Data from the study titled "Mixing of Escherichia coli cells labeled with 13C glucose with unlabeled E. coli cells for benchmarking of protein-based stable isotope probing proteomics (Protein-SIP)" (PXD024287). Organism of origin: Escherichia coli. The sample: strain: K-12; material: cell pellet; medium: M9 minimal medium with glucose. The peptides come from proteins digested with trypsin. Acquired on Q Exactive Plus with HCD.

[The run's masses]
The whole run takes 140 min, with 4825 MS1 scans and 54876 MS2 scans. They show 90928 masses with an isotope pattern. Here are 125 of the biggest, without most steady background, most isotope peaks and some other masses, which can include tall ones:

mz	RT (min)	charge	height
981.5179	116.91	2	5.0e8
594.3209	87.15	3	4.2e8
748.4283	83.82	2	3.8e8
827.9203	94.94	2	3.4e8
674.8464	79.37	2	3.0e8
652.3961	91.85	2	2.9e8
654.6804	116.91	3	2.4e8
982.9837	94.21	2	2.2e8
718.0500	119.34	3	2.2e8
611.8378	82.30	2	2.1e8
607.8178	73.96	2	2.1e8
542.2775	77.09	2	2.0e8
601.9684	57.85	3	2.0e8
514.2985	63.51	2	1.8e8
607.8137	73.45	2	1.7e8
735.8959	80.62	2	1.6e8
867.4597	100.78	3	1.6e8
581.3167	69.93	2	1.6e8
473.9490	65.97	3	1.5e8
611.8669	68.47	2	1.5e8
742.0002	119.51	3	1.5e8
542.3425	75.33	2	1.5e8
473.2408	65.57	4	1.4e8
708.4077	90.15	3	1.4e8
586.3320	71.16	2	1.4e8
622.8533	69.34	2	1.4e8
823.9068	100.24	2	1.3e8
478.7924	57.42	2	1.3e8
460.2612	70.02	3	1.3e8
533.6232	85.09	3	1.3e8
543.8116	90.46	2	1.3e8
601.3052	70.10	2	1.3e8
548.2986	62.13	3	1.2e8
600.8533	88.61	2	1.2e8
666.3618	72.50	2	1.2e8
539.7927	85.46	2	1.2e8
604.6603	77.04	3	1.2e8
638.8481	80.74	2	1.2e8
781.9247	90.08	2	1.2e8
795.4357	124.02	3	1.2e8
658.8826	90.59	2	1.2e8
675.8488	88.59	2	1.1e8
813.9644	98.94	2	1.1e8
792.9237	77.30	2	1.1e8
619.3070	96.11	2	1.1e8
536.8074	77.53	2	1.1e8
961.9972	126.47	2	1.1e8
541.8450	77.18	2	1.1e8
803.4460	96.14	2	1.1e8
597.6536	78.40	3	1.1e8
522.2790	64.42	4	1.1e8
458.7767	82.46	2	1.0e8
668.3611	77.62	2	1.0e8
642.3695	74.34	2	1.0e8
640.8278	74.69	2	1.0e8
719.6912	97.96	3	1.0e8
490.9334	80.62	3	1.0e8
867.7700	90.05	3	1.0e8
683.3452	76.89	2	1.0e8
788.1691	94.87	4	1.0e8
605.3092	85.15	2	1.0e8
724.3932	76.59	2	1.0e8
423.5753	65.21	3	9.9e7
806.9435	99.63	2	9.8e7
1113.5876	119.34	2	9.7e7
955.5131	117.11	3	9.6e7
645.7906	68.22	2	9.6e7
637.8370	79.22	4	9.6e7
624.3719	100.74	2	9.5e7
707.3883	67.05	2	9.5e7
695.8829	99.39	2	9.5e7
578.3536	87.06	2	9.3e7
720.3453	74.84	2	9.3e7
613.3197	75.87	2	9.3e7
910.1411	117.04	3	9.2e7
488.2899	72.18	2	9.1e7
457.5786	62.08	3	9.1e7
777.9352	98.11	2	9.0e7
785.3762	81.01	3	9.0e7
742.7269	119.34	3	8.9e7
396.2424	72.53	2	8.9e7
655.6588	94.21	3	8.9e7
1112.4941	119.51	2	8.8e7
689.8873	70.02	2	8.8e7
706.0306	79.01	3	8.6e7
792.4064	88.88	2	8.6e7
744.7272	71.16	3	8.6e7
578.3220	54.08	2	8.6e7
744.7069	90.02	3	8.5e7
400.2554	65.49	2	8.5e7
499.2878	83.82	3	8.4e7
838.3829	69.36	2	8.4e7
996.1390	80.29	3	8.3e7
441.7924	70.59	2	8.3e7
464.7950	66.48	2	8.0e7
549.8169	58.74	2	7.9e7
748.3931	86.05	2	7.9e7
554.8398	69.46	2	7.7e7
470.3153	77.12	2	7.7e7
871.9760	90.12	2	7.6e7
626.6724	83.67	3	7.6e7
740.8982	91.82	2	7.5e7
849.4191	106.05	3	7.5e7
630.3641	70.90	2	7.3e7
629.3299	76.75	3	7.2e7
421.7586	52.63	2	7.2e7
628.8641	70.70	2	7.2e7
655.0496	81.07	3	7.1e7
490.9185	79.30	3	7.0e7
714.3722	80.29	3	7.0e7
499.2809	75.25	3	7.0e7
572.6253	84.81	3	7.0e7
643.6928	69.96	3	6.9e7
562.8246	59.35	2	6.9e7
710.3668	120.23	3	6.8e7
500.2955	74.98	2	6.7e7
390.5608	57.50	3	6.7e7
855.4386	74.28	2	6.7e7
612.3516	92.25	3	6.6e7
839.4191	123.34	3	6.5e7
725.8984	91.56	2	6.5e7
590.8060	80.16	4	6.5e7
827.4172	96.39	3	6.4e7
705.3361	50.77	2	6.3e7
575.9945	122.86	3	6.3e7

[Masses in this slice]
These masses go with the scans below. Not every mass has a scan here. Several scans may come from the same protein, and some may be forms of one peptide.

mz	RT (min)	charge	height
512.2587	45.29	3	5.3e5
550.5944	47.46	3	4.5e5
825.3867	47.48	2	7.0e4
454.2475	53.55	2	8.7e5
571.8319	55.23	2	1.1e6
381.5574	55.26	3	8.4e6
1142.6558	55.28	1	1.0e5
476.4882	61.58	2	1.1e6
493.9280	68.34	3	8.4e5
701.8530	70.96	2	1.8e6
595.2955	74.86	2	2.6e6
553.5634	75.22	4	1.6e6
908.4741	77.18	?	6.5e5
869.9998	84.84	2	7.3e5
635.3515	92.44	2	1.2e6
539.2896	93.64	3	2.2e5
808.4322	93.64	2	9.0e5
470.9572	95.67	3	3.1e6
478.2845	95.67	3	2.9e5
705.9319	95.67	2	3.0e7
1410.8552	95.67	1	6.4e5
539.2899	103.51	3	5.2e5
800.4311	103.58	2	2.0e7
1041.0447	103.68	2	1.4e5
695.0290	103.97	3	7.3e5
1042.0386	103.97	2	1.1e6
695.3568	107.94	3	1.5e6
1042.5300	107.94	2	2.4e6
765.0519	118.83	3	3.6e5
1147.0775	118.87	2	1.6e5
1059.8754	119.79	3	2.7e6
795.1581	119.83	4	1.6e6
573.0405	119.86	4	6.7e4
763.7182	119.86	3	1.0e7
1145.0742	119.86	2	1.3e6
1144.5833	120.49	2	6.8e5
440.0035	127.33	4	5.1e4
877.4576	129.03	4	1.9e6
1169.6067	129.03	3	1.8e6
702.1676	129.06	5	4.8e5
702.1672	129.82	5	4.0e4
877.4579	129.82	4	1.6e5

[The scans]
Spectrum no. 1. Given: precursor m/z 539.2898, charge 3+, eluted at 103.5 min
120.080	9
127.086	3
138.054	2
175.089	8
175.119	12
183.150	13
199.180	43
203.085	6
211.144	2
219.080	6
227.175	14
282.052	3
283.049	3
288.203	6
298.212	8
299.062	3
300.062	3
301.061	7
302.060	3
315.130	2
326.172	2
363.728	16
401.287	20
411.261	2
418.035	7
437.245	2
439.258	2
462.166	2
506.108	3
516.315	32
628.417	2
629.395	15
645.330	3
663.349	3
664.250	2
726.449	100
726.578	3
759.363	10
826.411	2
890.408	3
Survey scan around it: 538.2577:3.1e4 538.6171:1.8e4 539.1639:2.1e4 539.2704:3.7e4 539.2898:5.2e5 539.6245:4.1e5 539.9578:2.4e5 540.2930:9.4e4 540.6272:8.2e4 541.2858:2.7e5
Explained peaks: y1 = 175.119 | int PI-CO = 183.150 | a2 = 199.180 | int PI = 211.144 | int AM[+15.9949] = 219.080 | b2 = 227.175 | y2 = 288.203 | b3 = 298.212 | int AEN = 315.130 | int PID = 326.172 | y6^2 = 363.728 | y3 = 401.287 | int PIDI = 439.258 | int M[+15.9949]AEN = 462.166 | y4 = 516.315 | y5 = 629.395 | b6 = 645.330 | y6 = 726.449 | b7 = 759.363 | b8-CH4SO = 826.411 | b8 = 890.408
Call: LIAM[+15.9949]AENMPIDILR
Certainty: leaning, 80%
Not ruled out: LIAMAENM[+15.9949]PIDILR - doubtful, 15%
The fragments leave the site open.

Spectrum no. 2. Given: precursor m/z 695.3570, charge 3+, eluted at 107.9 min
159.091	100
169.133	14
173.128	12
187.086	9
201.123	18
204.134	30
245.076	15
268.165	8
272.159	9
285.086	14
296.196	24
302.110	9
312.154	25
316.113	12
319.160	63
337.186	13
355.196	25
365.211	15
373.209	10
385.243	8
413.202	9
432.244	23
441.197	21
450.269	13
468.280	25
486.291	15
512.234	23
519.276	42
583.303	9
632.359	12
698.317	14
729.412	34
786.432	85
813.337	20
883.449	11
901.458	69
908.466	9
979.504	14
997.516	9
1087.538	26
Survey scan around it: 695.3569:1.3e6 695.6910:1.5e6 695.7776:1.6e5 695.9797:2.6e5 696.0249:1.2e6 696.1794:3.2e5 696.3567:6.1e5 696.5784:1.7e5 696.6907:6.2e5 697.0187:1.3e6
Explained peaks: imm W = 159.091 | a2 = 173.128 | b2 = 201.123 | y2 = 204.134 | int DE = 245.076 | int GPL = 268.165 | int SLA = 272.159 | b3-H2O = 296.196 | int WD = 302.110 | int PVD = 312.154 | int DEA = 316.113 | y3 = 319.160 | int GPLS = 355.196 | y7^2 = 365.211 | int SLAT = 373.209 | b4 = 385.243 | int TPVD = 413.202 | y4 = 432.244 | int PVDE = 441.197 | b5-H2O = 468.280 | b5 = 486.291 | int PVDEA = 512.234 | y5 = 519.276 | int PLSLN[+0.9840]G = 583.303 | y6 = 632.359 | int PVDEAW = 698.317 | y7 = 729.412 | y8 = 786.432 | y9-H2O = 883.449 | y9 = 901.458 | b9-H2O = 908.466 | b10-H2O = 979.504 | b10 = 997.516 | y10 = 1087.538
Call: LSLATPVDEAWDGPLSLN[+0.9840]GK
Certainty: confident, 99%

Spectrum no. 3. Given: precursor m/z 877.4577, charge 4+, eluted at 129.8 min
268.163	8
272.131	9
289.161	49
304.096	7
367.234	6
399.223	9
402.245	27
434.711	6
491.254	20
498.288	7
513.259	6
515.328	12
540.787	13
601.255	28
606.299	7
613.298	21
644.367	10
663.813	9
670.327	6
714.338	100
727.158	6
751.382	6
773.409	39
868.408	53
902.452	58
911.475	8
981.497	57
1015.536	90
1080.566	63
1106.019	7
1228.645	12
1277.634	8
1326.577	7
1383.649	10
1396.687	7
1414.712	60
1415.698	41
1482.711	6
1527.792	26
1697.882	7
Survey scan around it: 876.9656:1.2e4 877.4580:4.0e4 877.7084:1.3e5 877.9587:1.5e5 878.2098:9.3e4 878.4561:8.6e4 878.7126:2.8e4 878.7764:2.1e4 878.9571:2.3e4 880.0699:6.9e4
Explained peaks: int IPG = 268.163 | y2-NH3 = 272.131 | y2 = 289.161 | int MDG = 304.096 | int PGLV = 367.234 | int DLGI = 399.223 | y3 = 402.245 | b8^2 = 434.711 | b9^2 = 491.254 | y4 = 515.328 | b10^2 = 540.787 | b5 = 601.255 | b11^2 = 606.299 | int PGLVMD = 613.298 | y5 = 644.367 | b12^2 = 663.813 | b6 = 714.338 | y6 = 773.409 | b8 = 868.408 | y7 = 902.452 | b9 = 981.497 | y8 = 1015.536 | b10 = 1080.566 | y10 = 1228.645 | b13 = 1383.649 | y12-H2O = 1396.687 | y12 = 1414.712 | b14 = 1482.711 | y13 = 1527.792 | y15 = 1697.882
Call: VRDDDIPGLVMDGVVDLGIIGENVLEEELLNR
Certainty: confident, 99%

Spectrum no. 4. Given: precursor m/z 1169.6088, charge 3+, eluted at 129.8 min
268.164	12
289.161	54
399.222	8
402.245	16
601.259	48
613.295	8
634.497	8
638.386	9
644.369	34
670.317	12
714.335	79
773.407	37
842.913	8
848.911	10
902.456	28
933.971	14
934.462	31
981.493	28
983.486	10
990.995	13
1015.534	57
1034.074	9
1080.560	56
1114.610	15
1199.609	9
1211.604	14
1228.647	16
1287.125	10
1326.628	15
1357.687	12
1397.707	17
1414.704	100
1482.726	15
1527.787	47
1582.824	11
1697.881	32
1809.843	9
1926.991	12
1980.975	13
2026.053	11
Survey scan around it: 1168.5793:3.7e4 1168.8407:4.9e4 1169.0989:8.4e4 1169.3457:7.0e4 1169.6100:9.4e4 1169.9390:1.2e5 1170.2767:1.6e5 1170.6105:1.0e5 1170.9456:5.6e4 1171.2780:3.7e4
The same neutral mass as scan 3, in a different charge state and at about the same time. Recurring here: that scan's y5, y6, y7, y8, y10, y12, y13 and y15.
Explained peaks: int IPG = 268.164 | y2 = 289.161 | int DLGI = 399.222 | y3 = 402.245 | b5 = 601.259 | int PGLVMD = 613.295 | y5 = 644.369 | b6 = 714.335 | y6 = 773.407 | b16^2 = 848.911 | y7 = 902.456 | b18^2 = 933.971 | b9 = 981.493 | y8 = 1015.534 | b10 = 1080.560 | y9 = 1114.610 | b11 = 1211.604 | y10 = 1228.647 | b12 = 1326.628 | y11 = 1357.687 | y12-NH3 = 1397.707 | y12 = 1414.704 | b14 = 1482.726 | y13 = 1527.787 | y15 = 1697.881
Call: VRDDDIPGLVMDGVVDLGIIGENVLEEELLNR
Certainty: confident, 99%

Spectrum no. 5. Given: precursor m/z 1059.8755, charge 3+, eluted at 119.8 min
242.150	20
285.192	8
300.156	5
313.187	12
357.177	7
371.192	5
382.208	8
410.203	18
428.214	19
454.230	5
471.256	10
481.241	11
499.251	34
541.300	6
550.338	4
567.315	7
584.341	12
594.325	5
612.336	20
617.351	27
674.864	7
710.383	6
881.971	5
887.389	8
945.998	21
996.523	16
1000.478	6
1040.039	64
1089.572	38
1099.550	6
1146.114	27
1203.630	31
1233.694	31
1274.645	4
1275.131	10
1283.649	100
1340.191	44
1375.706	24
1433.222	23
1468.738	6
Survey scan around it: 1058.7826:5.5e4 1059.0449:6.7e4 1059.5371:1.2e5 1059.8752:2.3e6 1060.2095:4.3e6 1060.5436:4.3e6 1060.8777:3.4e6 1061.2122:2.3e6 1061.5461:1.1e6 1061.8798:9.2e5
Explained peaks: b3 = 242.150 | a4 = 285.192 | int LAD = 300.156 | b4 = 313.187 | int GLAD = 357.177 | int LADA = 371.192 | b5-H2O = 410.203 | b5 = 428.214 | a6 = 471.256 | b6-H2O = 481.241 | b6 = 499.251 | y4 = 550.338 | a7 = 584.341 | b7-H2O = 594.325 | b7 = 612.336 | y10^2 = 617.351 | y11^2 = 674.864 | y12^2 = 710.383 | y15^2 = 881.971 | b9 = 887.389 | y17^2 = 945.998 | y18^2 = 996.523 | b10 = 1000.478 | y19^2 = 1040.039 | y20^2 = 1089.572 | b11 = 1099.550 | y21^2 = 1146.114 | y22^2 = 1203.630 | y10 = 1233.694 | y23-H2O^2 = 1274.645 | y23-NH3^2 = 1275.131 | y23^2 = 1283.649 | y24^2 = 1340.191 | y25^2 = 1375.706 | y26^2 = 1433.222 | y27^2 = 1468.738
Call: AGLADAIC[+57.0215]DLVSTGATLEAN[+0.9840]GLREVEVIYR
Certainty: confident, 99%

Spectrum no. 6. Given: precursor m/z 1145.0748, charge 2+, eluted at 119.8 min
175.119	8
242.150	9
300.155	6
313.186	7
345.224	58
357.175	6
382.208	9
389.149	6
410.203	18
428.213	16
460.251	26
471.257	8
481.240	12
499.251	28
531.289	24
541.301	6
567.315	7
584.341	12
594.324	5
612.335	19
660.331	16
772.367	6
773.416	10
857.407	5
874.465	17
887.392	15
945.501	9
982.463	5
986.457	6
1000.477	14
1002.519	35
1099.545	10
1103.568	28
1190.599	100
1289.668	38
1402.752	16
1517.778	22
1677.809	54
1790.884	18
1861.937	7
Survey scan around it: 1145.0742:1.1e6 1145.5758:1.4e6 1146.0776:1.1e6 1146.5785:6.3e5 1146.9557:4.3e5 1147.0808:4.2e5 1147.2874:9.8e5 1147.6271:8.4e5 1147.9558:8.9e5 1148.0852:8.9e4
Against scan 5, the neutral mass is about 888.47 Da lighter. Recurring here: that scan's b3, b4, b5, b6, b7, b9, b10 and b11. Moved by the same mass: that scan's y10 to 345.224 (y3 here).
Explained peaks: y1 = 175.119 | b3 = 242.150 | int LAD = 300.155 | b4 = 313.186 | y3 = 345.224 | int GLAD = 357.175 | int IC[+57.0215]D = 389.149 | b5-H2O = 410.203 | b5 = 428.213 | y4 = 460.251 | a6 = 471.257 | b6-H2O = 481.240 | b6 = 499.251 | y5 = 531.289 | a7 = 584.341 | b7-H2O = 594.324 | b7 = 612.335 | y6 = 660.331 | b8 = 772.367 | y7 = 773.416 | y8 = 874.465 | b9 = 887.392 | y9 = 945.501 | b10-H2O = 982.463 | b10 = 1000.477 | y10 = 1002.519 | b11 = 1099.545 | y11 = 1103.568 | y12 = 1190.599 | y13 = 1289.668 | y14 = 1402.752 | y15 = 1517.778 | y16 = 1677.809 | y17 = 1790.884 | y18 = 1861.937
Call: AGLADAIC[+57.0215]DLVSTGATLEAN[+0.9840]GLR
Certainty: confident, 99%

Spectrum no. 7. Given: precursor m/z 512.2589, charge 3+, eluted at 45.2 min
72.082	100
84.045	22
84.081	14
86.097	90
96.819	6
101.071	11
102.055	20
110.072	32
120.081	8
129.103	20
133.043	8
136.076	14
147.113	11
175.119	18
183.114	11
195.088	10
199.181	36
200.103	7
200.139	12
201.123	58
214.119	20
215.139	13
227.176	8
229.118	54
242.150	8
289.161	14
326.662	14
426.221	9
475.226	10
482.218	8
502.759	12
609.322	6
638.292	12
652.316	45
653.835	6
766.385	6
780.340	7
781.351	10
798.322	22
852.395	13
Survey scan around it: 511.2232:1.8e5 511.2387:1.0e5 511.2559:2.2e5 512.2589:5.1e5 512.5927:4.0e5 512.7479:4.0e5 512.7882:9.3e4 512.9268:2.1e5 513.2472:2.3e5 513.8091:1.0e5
Explained peaks: imm V = 72.082 | imm E-H2O = 84.045 | imm L/I = 86.097 | imm Q = 101.071 | imm E = 102.055 | imm H = 110.072 | y1 = 175.119 | int QA = 200.103 | a2 = 201.123 | int VN = 214.119 | b2 = 229.118 | int LQ = 242.150 | y2 = 289.161 | y5^2 = 326.662 | y3 = 426.221 | y8-NH3^2 = 482.218 | y5 = 652.316 | y11^2 = 653.835 | y6 = 781.351 | y7 = 852.395
Call: VEVNLQAEPEHNR
Certainty: confident, 99%

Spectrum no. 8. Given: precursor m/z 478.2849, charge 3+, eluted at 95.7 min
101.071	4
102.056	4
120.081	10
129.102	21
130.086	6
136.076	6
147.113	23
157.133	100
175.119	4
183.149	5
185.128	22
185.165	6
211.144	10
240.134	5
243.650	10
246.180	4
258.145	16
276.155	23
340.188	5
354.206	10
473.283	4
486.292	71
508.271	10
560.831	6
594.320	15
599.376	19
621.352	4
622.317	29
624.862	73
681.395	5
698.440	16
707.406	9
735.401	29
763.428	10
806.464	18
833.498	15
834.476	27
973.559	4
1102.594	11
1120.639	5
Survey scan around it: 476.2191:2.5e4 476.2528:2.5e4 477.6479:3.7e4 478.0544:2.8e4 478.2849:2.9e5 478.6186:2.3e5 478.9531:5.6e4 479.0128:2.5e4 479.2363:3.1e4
Explained peaks: no ion series assigned
Call: unknown

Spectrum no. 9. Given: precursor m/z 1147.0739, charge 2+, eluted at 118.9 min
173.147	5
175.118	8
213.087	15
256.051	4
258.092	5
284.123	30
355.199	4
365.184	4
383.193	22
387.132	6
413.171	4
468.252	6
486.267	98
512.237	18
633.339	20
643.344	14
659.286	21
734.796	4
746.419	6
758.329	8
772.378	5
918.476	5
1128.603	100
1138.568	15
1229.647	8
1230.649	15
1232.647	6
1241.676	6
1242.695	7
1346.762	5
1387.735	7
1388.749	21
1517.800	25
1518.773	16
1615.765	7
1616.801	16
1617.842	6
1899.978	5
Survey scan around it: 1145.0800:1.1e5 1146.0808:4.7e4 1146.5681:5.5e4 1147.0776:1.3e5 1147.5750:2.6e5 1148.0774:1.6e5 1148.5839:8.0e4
Explained peaks: b2-H2O = 213.087 | int PDA = 284.123 | int PDAV = 383.193 | y5 = 486.267 | int PDAVE = 512.237 | y6 = 633.339 | int PLGDLF = 643.344 | y7 = 746.419 | b7-H2O = 758.329 | y9 = 918.476 | y11 = 1128.603 | precursor-NH3^2 = 1138.568 | y12 = 1241.676 | y13 = 1388.749 | y14 = 1517.800 | y18 = 1899.978
Call: ETYPDAVEFLPLGDLFPGANK
Certainty: fairly confident, 90%

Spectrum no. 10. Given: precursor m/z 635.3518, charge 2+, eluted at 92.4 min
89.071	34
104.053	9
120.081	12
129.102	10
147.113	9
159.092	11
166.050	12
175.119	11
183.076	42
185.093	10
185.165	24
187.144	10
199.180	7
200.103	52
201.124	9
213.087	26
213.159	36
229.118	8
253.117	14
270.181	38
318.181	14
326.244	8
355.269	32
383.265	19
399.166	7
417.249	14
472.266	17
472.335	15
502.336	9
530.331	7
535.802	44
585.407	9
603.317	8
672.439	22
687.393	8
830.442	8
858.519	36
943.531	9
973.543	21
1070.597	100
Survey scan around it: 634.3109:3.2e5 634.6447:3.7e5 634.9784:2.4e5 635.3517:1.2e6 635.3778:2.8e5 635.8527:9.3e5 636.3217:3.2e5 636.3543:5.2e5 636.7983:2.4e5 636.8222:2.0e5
Explained peaks: imm W = 159.092 | y1 = 175.119 | b2-NH3 = 183.076 | int PD-CO = 185.093 | b2 = 200.103 | int SI = 201.124 | int PD = 213.087 | int PDW = 399.166 | y9^2 = 535.802 | y5 = 585.407 | y6 = 672.439 | y7 = 858.519 | y8 = 973.543 | y9 = 1070.597
Call: AQPDWSIALLR
Certainty: confident, 99%

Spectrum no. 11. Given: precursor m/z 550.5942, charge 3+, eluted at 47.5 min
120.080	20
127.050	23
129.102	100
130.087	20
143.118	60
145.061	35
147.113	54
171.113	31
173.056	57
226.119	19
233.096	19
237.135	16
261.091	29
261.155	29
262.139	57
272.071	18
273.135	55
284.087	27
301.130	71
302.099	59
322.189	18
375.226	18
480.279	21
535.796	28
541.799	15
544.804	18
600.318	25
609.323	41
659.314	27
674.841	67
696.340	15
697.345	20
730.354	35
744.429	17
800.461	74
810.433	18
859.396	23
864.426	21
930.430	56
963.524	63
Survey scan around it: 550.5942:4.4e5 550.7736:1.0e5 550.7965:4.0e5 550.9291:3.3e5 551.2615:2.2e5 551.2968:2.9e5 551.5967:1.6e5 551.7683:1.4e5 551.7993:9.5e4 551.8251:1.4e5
Explained peaks: y1-H2O = 129.102 | y1-NH3 = 130.087 | a2 = 145.061 | y1 = 147.113 | b2 = 173.056 | int EM-CO = 233.096 | int EM = 261.091 | y2 = 262.139 | b3-H2O = 284.087 | b3 = 302.099 | y3 = 375.226 | y8^2 = 480.279 | y9-H2O^2 = 535.796 | y9^2 = 544.804 | y10-H2O^2 = 600.318 | y10^2 = 609.323 | y11^2 = 674.841 | y12-H2O^2 = 730.354 | y6 = 744.429
Call: DGEMEESKQQLIDK
Certainty: confident, 99%

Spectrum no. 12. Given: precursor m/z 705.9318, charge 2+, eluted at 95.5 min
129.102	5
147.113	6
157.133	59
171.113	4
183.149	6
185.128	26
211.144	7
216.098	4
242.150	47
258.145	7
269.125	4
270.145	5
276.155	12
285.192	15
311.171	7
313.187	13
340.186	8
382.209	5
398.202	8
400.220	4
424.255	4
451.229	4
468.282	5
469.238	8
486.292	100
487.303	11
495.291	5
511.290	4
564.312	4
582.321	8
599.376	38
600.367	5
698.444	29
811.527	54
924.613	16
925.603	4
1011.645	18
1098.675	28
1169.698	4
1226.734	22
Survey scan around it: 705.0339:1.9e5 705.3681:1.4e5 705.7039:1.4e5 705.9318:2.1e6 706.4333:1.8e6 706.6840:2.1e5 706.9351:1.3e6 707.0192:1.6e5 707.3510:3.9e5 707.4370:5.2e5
Explained peaks: y1-H2O = 129.102 | y1 = 147.113 | a2 = 157.133 | int LG = 171.113 | int LP-CO = 183.149 | b2 = 185.128 | int LP = 211.144 | int GAS = 216.098 | b3 = 242.150 | y2-H2O = 258.145 | y2 = 276.155 | a4 = 285.192 | b4 = 313.187 | int PIE = 340.186 | b5-H2O = 382.209 | b5 = 400.220 | y4-H2O = 468.282 | b6-H2O = 469.238 | y4 = 486.292 | b7-H2O = 582.321 | y5 = 599.376 | y6 = 698.444 | y7 = 811.527 | y8 = 924.613 | y9 = 1011.645 | y10 = 1098.675 | y12 = 1226.734
Call: ALGASSILVLPIEK
Certainty: confident, 99%

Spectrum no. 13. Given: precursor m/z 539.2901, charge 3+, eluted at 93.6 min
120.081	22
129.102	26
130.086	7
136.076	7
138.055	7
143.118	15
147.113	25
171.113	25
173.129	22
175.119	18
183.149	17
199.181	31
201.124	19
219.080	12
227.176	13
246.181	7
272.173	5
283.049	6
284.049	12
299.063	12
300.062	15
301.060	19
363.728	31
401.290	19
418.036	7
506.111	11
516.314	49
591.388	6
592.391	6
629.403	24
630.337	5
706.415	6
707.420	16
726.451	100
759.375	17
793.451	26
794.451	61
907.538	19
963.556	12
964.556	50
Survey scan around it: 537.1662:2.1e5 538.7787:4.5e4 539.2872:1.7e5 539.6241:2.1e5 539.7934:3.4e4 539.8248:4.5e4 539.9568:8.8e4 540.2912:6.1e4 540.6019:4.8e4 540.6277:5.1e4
Explained peaks: y1 = 175.119 | a2 = 199.181 | b2 = 227.176 | y6^2 = 363.728 | y3 = 401.290 | y4 = 516.314 | y5 = 629.403 | y6 = 726.451 | b7 = 759.375
Call: LIAM[+15.9949]AENMPIDILR
Certainty: leaning, 80%
Not ruled out: LIAMAENM[+15.9949]PIDILR - doubtful, 20%
The fragments leave the site open.
Probable second peptide in the scan: LGLSDAFLIK/2 at m/z 538.82, with y1 = 147.113 | b2 = 171.113 | y5 = 591.388 | y6 = 706.415 | y7 = 793.451 | y9 = 963.556

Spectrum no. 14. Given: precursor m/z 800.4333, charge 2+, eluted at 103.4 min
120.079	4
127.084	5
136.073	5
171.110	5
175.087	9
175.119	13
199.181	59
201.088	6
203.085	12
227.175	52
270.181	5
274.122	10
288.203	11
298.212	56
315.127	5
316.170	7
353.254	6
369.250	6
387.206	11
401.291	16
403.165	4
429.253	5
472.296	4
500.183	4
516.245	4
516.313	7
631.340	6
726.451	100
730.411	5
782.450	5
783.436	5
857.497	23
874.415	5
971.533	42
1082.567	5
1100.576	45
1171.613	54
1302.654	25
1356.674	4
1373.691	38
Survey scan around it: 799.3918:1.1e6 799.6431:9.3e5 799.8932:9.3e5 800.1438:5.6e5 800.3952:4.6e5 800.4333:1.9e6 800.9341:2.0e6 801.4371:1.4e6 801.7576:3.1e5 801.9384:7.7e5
Explained peaks: y1 = 175.119 | a2 = 199.181 | int AE = 201.088 | int AM = 203.085 | b2 = 227.175 | int AMA = 274.122 | y2 = 288.203 | b3 = 298.212 | int AEN = 315.127 | int IAM = 316.170 | int IAMA = 387.206 | y3 = 401.291 | int AMAE = 403.165 | b4 = 429.253 | y4 = 516.313 | y6 = 726.451 | y7 = 857.497 | b8 = 874.415 | y8 = 971.533 | y9-H2O = 1082.567 | y9 = 1100.576 | y10 = 1171.613 | y11 = 1302.654 | y12-NH3 = 1356.674 | y12 = 1373.691
Call: LIAMAENMPIDILR
Certainty: confident, 99%

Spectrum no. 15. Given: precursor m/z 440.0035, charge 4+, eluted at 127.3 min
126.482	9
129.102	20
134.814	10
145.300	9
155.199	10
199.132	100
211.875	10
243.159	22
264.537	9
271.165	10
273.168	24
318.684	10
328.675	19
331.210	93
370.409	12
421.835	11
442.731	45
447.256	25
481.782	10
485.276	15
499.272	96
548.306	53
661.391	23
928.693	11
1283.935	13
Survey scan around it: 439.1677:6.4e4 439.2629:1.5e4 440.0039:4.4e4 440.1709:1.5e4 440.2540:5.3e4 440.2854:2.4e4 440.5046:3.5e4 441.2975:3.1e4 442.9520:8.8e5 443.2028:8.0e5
Explained peaks: no ion series assigned
Call: no peptide assigned

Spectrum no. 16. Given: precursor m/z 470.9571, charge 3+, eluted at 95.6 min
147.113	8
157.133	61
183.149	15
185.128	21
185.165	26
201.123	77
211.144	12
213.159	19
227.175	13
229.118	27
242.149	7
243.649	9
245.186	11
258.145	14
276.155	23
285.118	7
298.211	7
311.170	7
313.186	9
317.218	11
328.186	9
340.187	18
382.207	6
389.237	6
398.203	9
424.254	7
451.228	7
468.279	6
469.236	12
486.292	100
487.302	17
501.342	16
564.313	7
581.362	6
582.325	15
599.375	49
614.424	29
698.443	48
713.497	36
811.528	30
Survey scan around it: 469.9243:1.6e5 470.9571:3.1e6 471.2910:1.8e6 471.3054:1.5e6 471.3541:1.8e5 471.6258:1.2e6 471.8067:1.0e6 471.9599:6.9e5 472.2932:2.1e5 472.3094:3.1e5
Same neutral mass as scan 12, at another charge and at about the same time. Recurring here: scan 12's b3, b4, y1, y2, y4, y5, y6 and y7.
Explained peaks: y1 = 147.113 | a2 = 157.133 | int LP-CO = 183.149 | b2 = 185.128 | int LV-CO = 185.165 | int SI = 201.123 | int LP = 211.144 | int LV = 213.159 | int IL = 227.175 | b3 = 242.149 | y4^2 = 243.649 | y2-H2O = 258.145 | y2 = 276.155 | b4 = 313.186 | int PIE = 340.187 | b5-H2O = 382.207 | y3 = 389.237 | y4-H2O = 468.279 | b6-H2O = 469.236 | y4 = 486.292 | y5-H2O = 581.362 | b7-H2O = 582.325 | y5 = 599.375 | y6 = 698.443 | y7 = 811.528
Call: ALGASSILVLPIEK
Certainty: confident, 99%
Probable second peptide in the scan: DIVLAIIGK/2 at m/z 471.31, with b2 = 229.118 | y3 = 317.218 | b3 = 328.186 | y5 = 501.342 | y6 = 614.424

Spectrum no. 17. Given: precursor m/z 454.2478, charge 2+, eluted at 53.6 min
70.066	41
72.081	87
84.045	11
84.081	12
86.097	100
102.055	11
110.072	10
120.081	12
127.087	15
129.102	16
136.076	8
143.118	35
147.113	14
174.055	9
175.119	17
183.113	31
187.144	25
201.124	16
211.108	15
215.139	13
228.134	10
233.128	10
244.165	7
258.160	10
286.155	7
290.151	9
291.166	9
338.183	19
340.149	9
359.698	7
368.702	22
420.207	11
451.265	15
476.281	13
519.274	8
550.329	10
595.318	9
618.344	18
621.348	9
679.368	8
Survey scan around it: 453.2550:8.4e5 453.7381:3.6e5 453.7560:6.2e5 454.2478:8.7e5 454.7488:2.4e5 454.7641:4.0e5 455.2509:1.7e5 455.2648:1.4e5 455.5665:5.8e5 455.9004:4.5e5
Explained peaks: imm V = 72.081 | imm E-H2O = 84.045 | imm L/I = 86.097 | a1 = 102.055 | imm Y = 136.076 | y1 = 175.119 | a2 = 201.124 | b2-H2O = 211.108 | y2 = 338.183 | b3-H2O = 340.149 | y3 = 451.265 | y4 = 550.329 | y5 = 679.368
Call: EVEVIYR
Certainty: confident, 99%

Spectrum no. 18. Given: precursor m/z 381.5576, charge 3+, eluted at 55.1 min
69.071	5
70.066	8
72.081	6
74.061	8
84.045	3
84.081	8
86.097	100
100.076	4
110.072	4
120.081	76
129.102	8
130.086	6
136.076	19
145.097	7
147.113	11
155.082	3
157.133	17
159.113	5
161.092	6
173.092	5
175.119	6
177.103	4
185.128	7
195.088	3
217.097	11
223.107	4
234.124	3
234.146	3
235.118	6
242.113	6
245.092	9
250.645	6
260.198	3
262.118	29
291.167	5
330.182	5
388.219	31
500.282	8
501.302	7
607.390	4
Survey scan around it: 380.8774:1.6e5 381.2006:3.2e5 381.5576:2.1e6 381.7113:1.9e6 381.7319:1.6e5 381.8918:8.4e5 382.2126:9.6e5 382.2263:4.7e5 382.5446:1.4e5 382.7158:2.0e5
Explained peaks: imm P = 70.066 | y1^2 = 74.061 | imm K-NH3 = 84.081 | imm L/I = 86.097 | imm H = 110.072 | y1-H2O = 129.102 | y1-NH3 = 130.086 | imm Y = 136.076 | y1 = 147.113 | a2 = 157.133 | b2 = 185.128 | y2 = 260.198 | y5 = 607.390
Call: IATSYPHLLK
Certainty: fairly confident, 90%

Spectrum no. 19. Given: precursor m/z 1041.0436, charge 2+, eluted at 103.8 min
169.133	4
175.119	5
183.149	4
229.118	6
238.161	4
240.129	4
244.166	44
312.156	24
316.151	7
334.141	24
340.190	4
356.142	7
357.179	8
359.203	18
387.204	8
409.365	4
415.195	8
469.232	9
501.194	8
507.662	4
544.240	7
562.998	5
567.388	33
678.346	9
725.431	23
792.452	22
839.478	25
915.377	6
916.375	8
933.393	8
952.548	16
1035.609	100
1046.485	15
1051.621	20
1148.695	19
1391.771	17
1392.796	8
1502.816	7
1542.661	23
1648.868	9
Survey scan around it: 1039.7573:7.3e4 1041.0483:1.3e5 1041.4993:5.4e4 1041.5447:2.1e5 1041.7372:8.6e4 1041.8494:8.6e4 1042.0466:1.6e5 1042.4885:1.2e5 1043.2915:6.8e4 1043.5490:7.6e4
Explained peaks: int VE = 229.118 | y2 = 244.166 | b3 = 334.141 | int EIP = 340.190 | int VEQ = 357.179 | b4-H2O = 415.195 | int EIPE = 469.232 | int EQNE = 501.194 | b5-H2O = 544.240 | y5 = 567.388 | b8-H2O = 915.377 | b8-NH3 = 916.375 | b8 = 933.393 | y9 = 1035.609 | b9 = 1046.485 | y10 = 1148.695 | y12 = 1391.771 | y13-NH3 = 1502.816 | y14 = 1648.868
Call: EGFVEQNEIPEELPLLPK
Certainty: fairly confident, 90%

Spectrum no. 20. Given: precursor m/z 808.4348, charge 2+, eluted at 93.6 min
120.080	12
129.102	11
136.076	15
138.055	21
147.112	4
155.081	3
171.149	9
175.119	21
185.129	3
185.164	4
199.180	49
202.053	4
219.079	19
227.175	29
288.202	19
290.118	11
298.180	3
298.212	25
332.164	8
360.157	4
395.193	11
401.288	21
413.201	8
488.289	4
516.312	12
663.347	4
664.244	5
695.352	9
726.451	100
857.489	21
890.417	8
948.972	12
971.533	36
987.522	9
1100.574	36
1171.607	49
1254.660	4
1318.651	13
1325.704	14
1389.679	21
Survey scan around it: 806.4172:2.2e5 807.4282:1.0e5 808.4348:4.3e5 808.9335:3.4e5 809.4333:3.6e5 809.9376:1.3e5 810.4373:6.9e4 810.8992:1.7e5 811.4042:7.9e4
Against scan 14, the neutral mass is about 16.00 Da heavier. Shared peaks include that scan's y2, y3, y4, y6, y7, y8, y9 and y10. Shifted by that mass: scan 14's b8 to 890.417, y11 to 1318.651, y12 to 1389.679.
Explained peaks: y1 = 175.119 | int IA = 185.129 | a2 = 199.180 | int AM[+15.9949] = 219.079 | b2 = 227.175 | y2 = 288.202 | int AM[+15.9949]A = 290.118 | b3 = 298.212 | int IAM[+15.9949] = 332.164 | y3 = 401.288 | y4 = 516.312 | y12-CH4SO^2 = 663.347 | y12^2 = 695.352 | y6 = 726.451 | y7 = 857.489 | b8 = 890.417 | y8 = 971.533 | y9 = 1100.574 | y10 = 1171.607 | y11 = 1318.651 | y12 = 1389.679
Call: LIAM[+15.9949]AENMPIDILR
Certainty: confident, 99%

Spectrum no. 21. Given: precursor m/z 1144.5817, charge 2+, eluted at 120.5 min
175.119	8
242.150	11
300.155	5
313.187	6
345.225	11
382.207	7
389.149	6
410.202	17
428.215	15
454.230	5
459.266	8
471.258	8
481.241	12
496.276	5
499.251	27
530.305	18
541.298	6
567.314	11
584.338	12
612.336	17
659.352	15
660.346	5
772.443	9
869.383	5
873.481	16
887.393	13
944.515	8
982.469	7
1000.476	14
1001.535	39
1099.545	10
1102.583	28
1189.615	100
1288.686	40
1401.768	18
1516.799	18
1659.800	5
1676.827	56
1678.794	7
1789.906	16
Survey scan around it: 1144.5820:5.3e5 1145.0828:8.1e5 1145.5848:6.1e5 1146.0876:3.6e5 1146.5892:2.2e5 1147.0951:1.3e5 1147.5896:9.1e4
Compared with scan 6, this peptide measures about 0.99 Da lighter. Shared peaks include scan 6's b5, b6, b7, b9, b10, b11, y1 and y3. Shifted by that mass: scan 6's y4 to 459.266, y5 to 530.305, y6 to 659.352, y8 to 873.481, y9 to 944.515.
Explained peaks: y1 = 175.119 | b3 = 242.150 | int LAD = 300.155 | b4 = 313.187 | y3 = 345.225 | int IC[+57.0215]D = 389.149 | b5-H2O = 410.202 | b5 = 428.215 | y4 = 459.266 | a6 = 471.258 | b6-H2O = 481.241 | b6 = 499.251 | y5 = 530.305 | a7 = 584.338 | b7 = 612.336 | y6 = 659.352 | b9-H2O = 869.383 | y8 = 873.481 | b9 = 887.393 | y9 = 944.515 | b10-H2O = 982.469 | b10 = 1000.476 | y10 = 1001.535 | b11 = 1099.545 | y11 = 1102.583 | y12 = 1189.615 | y13 = 1288.686 | y14 = 1401.768 | y15 = 1516.799 | y16-NH3 = 1659.800 | y16 = 1676.827 | y17 = 1789.906
Call: AGLADAIC[+57.0215]DLVSTGATLEANGLR
Certainty: confident, 99%

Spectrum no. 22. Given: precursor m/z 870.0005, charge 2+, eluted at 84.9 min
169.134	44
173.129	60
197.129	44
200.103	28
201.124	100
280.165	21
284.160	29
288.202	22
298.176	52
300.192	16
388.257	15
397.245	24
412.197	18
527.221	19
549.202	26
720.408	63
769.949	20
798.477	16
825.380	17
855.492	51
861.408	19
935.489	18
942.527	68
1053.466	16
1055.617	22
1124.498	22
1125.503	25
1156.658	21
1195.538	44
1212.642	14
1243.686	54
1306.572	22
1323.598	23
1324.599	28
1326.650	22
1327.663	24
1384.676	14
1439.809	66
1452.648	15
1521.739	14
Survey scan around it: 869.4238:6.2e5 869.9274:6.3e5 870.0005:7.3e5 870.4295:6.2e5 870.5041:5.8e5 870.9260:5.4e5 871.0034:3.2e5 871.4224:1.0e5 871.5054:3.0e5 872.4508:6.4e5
Explained peaks: int VP-CO = 169.134 | a2 = 173.129 | int VP = 197.129 | b2 = 201.124 | int PVS = 284.160 | b3 = 300.192 | y3 = 388.257 | b4 = 397.245 | y14^2 = 720.408 | y15^2 = 769.949 | y7 = 798.477 | y8 = 855.492 | y9 = 942.527 | y10 = 1055.617 | y11 = 1156.658 | y12 = 1243.686 | y14 = 1439.809
Call: TVVPVSTLSGPELALQK
Certainty: confident, 99%

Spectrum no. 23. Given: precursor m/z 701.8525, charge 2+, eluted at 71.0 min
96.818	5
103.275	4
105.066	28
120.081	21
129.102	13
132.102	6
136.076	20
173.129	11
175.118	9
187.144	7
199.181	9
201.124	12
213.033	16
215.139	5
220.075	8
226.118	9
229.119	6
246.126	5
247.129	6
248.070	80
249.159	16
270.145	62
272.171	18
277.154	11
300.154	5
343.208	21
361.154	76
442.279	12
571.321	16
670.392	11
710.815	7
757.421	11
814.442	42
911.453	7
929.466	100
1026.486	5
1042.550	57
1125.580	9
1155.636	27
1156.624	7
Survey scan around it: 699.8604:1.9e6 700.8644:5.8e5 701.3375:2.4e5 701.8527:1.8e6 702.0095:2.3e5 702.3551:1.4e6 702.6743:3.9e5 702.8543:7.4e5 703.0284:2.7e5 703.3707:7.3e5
Explained peaks: y1 = 175.118 | int LN[+0.9840]-CO = 201.124 | a2 = 220.075 | int LN[+0.9840] = 229.119 | b2 = 248.070 | y2 = 272.171 | int EVA = 300.154 | y3 = 343.208 | b3 = 361.154 | y4 = 442.279 | y5 = 571.321 | y6 = 670.392 | y7 = 757.421 | y8 = 814.442 | y9-H2O = 911.453 | y9 = 929.466 | y10 = 1042.550 | y11 = 1155.636
Call: SC[+57.0215]LLN[+0.9840]GSVEVAPR
Certainty: confident, 99%

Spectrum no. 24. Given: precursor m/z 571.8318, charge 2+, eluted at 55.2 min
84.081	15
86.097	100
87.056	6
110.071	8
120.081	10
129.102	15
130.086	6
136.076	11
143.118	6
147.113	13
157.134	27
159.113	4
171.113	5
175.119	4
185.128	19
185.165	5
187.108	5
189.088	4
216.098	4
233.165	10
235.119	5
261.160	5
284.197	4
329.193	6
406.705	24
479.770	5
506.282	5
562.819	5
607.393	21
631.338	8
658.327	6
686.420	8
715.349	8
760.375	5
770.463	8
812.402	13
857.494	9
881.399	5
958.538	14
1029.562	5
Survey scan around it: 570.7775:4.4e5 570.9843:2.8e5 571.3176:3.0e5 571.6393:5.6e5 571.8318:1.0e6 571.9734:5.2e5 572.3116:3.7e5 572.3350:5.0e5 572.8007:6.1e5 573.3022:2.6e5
The same neutral mass as scan 18, at another charge and at about the same time. The peaks in common include scan 18's b2, y1 and y5.
Explained peaks: imm K-NH3 = 84.081 | imm L/I = 86.097 | imm H = 110.071 | y1-H2O = 129.102 | y1-NH3 = 130.086 | imm Y = 136.076 | y1 = 147.113 | a2 = 157.134 | b2 = 185.128 | int TS = 189.088 | int PH = 235.119 | y8^2 = 479.770 | y9-H2O^2 = 506.282 | precursor-H2O^2 = 562.819 | y5 = 607.393 | y6 = 770.463 | y7 = 857.494 | y8 = 958.538 | y9 = 1029.562
Call: IATSYPHLLK
Certainty: confident, 99%
Probable second peptide in the scan: KPSFLITNPGSNQGPR/3 at m/z 571.64, with y1 = 175.119 | y3 = 329.193 | y6 = 658.327 | b6 = 686.420 | y7 = 715.349 | y8 = 812.402

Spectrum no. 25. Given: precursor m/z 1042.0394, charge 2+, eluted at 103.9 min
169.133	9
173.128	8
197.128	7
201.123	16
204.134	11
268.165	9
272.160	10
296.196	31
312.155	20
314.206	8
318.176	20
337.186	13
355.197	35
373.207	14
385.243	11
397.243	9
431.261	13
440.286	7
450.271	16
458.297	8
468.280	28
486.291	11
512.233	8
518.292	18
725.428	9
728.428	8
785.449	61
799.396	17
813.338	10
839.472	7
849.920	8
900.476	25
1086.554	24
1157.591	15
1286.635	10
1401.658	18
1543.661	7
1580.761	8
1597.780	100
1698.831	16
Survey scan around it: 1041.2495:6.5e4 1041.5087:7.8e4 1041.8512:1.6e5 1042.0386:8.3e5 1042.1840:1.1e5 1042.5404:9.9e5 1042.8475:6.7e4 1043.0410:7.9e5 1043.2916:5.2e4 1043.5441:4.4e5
Against scan 2, this peptide measures about 0.98 Da lighter. Recurring here: that scan's b2, b4, b5 and y2. Moved by the same mass: that scan's y3 to 318.176, y4 to 431.261, y5 to 518.292, y7 to 728.428, y8 to 785.449.
Explained peaks: int PV-CO = 169.133 | a2 = 173.128 | int PV = 197.128 | b2 = 201.123 | y2 = 204.134 | int GPL = 268.165 | int SLA = 272.160 | b3-H2O = 296.196 | int PVD = 312.155 | b3 = 314.206 | y3 = 318.176 | int GPLS = 355.197 | int SLAT = 373.207 | b4 = 385.243 | y4 = 431.261 | a5 = 458.297 | b5-H2O = 468.280 | b5 = 486.291 | int PVDEA = 512.233 | y5 = 518.292 | y7 = 728.428 | y8 = 785.449 | y15^2 = 799.396 | y16^2 = 849.920 | y9 = 900.476 | y10 = 1086.554 | y11 = 1157.591 | y12 = 1286.635 | y13 = 1401.658 | y15-NH3 = 1580.761 | y15 = 1597.780 | y16 = 1698.831
Call: LSLATPVDEAWDGPLSLNGK
Certainty: confident, 99%

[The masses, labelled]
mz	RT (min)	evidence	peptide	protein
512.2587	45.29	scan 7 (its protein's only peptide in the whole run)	VEVNLQAEPEHNR	moaC (rests on one peptide)
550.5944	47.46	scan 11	DGEMEESKQQLIDK	hisG
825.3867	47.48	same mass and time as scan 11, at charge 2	DGEMEESKQQLIDK	hisG
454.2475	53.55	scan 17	EVEVIYR	hisG (or a close relative)
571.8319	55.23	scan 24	IATSYPHLLK	hisG
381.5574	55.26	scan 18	IATSYPHLLK	hisG
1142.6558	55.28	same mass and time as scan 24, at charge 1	IATSYPHLLK	hisG
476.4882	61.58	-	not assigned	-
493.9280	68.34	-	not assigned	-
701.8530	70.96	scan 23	SC[+57.0215]LLN[+0.9840]GSVEVAPR	hisG
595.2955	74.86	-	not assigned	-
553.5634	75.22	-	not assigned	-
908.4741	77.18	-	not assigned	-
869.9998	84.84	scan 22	TVVPVSTLSGPELALQK	ubiC
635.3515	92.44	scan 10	AQPDWSIALLR	galE
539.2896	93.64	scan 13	LIAM[+15.9949]AENMPIDILR (site uncertain)	hisG
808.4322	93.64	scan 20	LIAM[+15.9949]AENMPIDILR	hisG
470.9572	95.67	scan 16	ALGASSILVLPIEK	hisG
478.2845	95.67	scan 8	not assigned	-
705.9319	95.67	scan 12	ALGASSILVLPIEK	hisG
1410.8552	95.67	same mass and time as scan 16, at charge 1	ALGASSILVLPIEK	hisG
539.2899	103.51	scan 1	LIAM[+15.9949]AENMPIDILR (site uncertain)	hisG
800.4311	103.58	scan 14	LIAMAENMPIDILR	hisG
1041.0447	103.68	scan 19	EGFVEQNEIPEELPLLPK	ubiC
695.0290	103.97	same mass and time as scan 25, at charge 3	LSLATPVDEAWDGPLSLNGK	hisG
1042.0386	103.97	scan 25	LSLATPVDEAWDGPLSLNGK	hisG
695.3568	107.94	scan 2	LSLATPVDEAWDGPLSLN[+0.9840]GK	hisG
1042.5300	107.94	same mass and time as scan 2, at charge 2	LSLATPVDEAWDGPLSLN[+0.9840]GK	hisG
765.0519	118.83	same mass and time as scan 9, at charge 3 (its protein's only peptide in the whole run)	ETYPDAVEFLPLGDLFPGANK	rsmF (rests on one peptide)
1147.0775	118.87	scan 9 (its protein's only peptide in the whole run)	ETYPDAVEFLPLGDLFPGANK	rsmF (rests on one peptide)
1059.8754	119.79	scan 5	AGLADAIC[+57.0215]DLVSTGATLEAN[+0.9840]GLREVEVIYR	hisG
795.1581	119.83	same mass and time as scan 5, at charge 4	AGLADAIC[+57.0215]DLVSTGATLEAN[+0.9840]GLREVEVIYR	hisG
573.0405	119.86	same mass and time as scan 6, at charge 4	AGLADAIC[+57.0215]DLVSTGATLEAN[+0.9840]GLR	hisG
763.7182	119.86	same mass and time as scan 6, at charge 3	AGLADAIC[+57.0215]DLVSTGATLEAN[+0.9840]GLR	hisG
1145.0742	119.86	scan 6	AGLADAIC[+57.0215]DLVSTGATLEAN[+0.9840]GLR	hisG
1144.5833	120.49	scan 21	AGLADAIC[+57.0215]DLVSTGATLEANGLR	hisG
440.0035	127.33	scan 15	not assigned	-
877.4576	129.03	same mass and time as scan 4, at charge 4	VRDDDIPGLVMDGVVDLGIIGENVLEEELLNR	hisG
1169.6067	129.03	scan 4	VRDDDIPGLVMDGVVDLGIIGENVLEEELLNR	hisG
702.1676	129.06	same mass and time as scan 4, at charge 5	VRDDDIPGLVMDGVVDLGIIGENVLEEELLNR	hisG
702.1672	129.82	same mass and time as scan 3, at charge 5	VRDDDIPGLVMDGVVDLGIIGENVLEEELLNR	hisG
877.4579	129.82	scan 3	VRDDDIPGLVMDGVVDLGIIGENVLEEELLNR	hisG

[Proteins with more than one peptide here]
- Scans 1, 2, 3, 4, 5, 6, 11, 12, 13, 14, 16, 17, 18, 20, 21, 23, 24 and 25: 10 peptides of ATP phosphoribosyltransferase (hisG, P60757). These scans cover residues 39-84, 106-125, 127-136, 148-190, 199-212 and 283-296 of its 299 residues. 1 of the peptides could also come from a close relative.
- Scans 19 and 22: 2 peptides of Chorismate pyruvate-lyase (ubiC, Q8XEC3). These scans cover residues 53-70 and 93-109 of its 165 residues.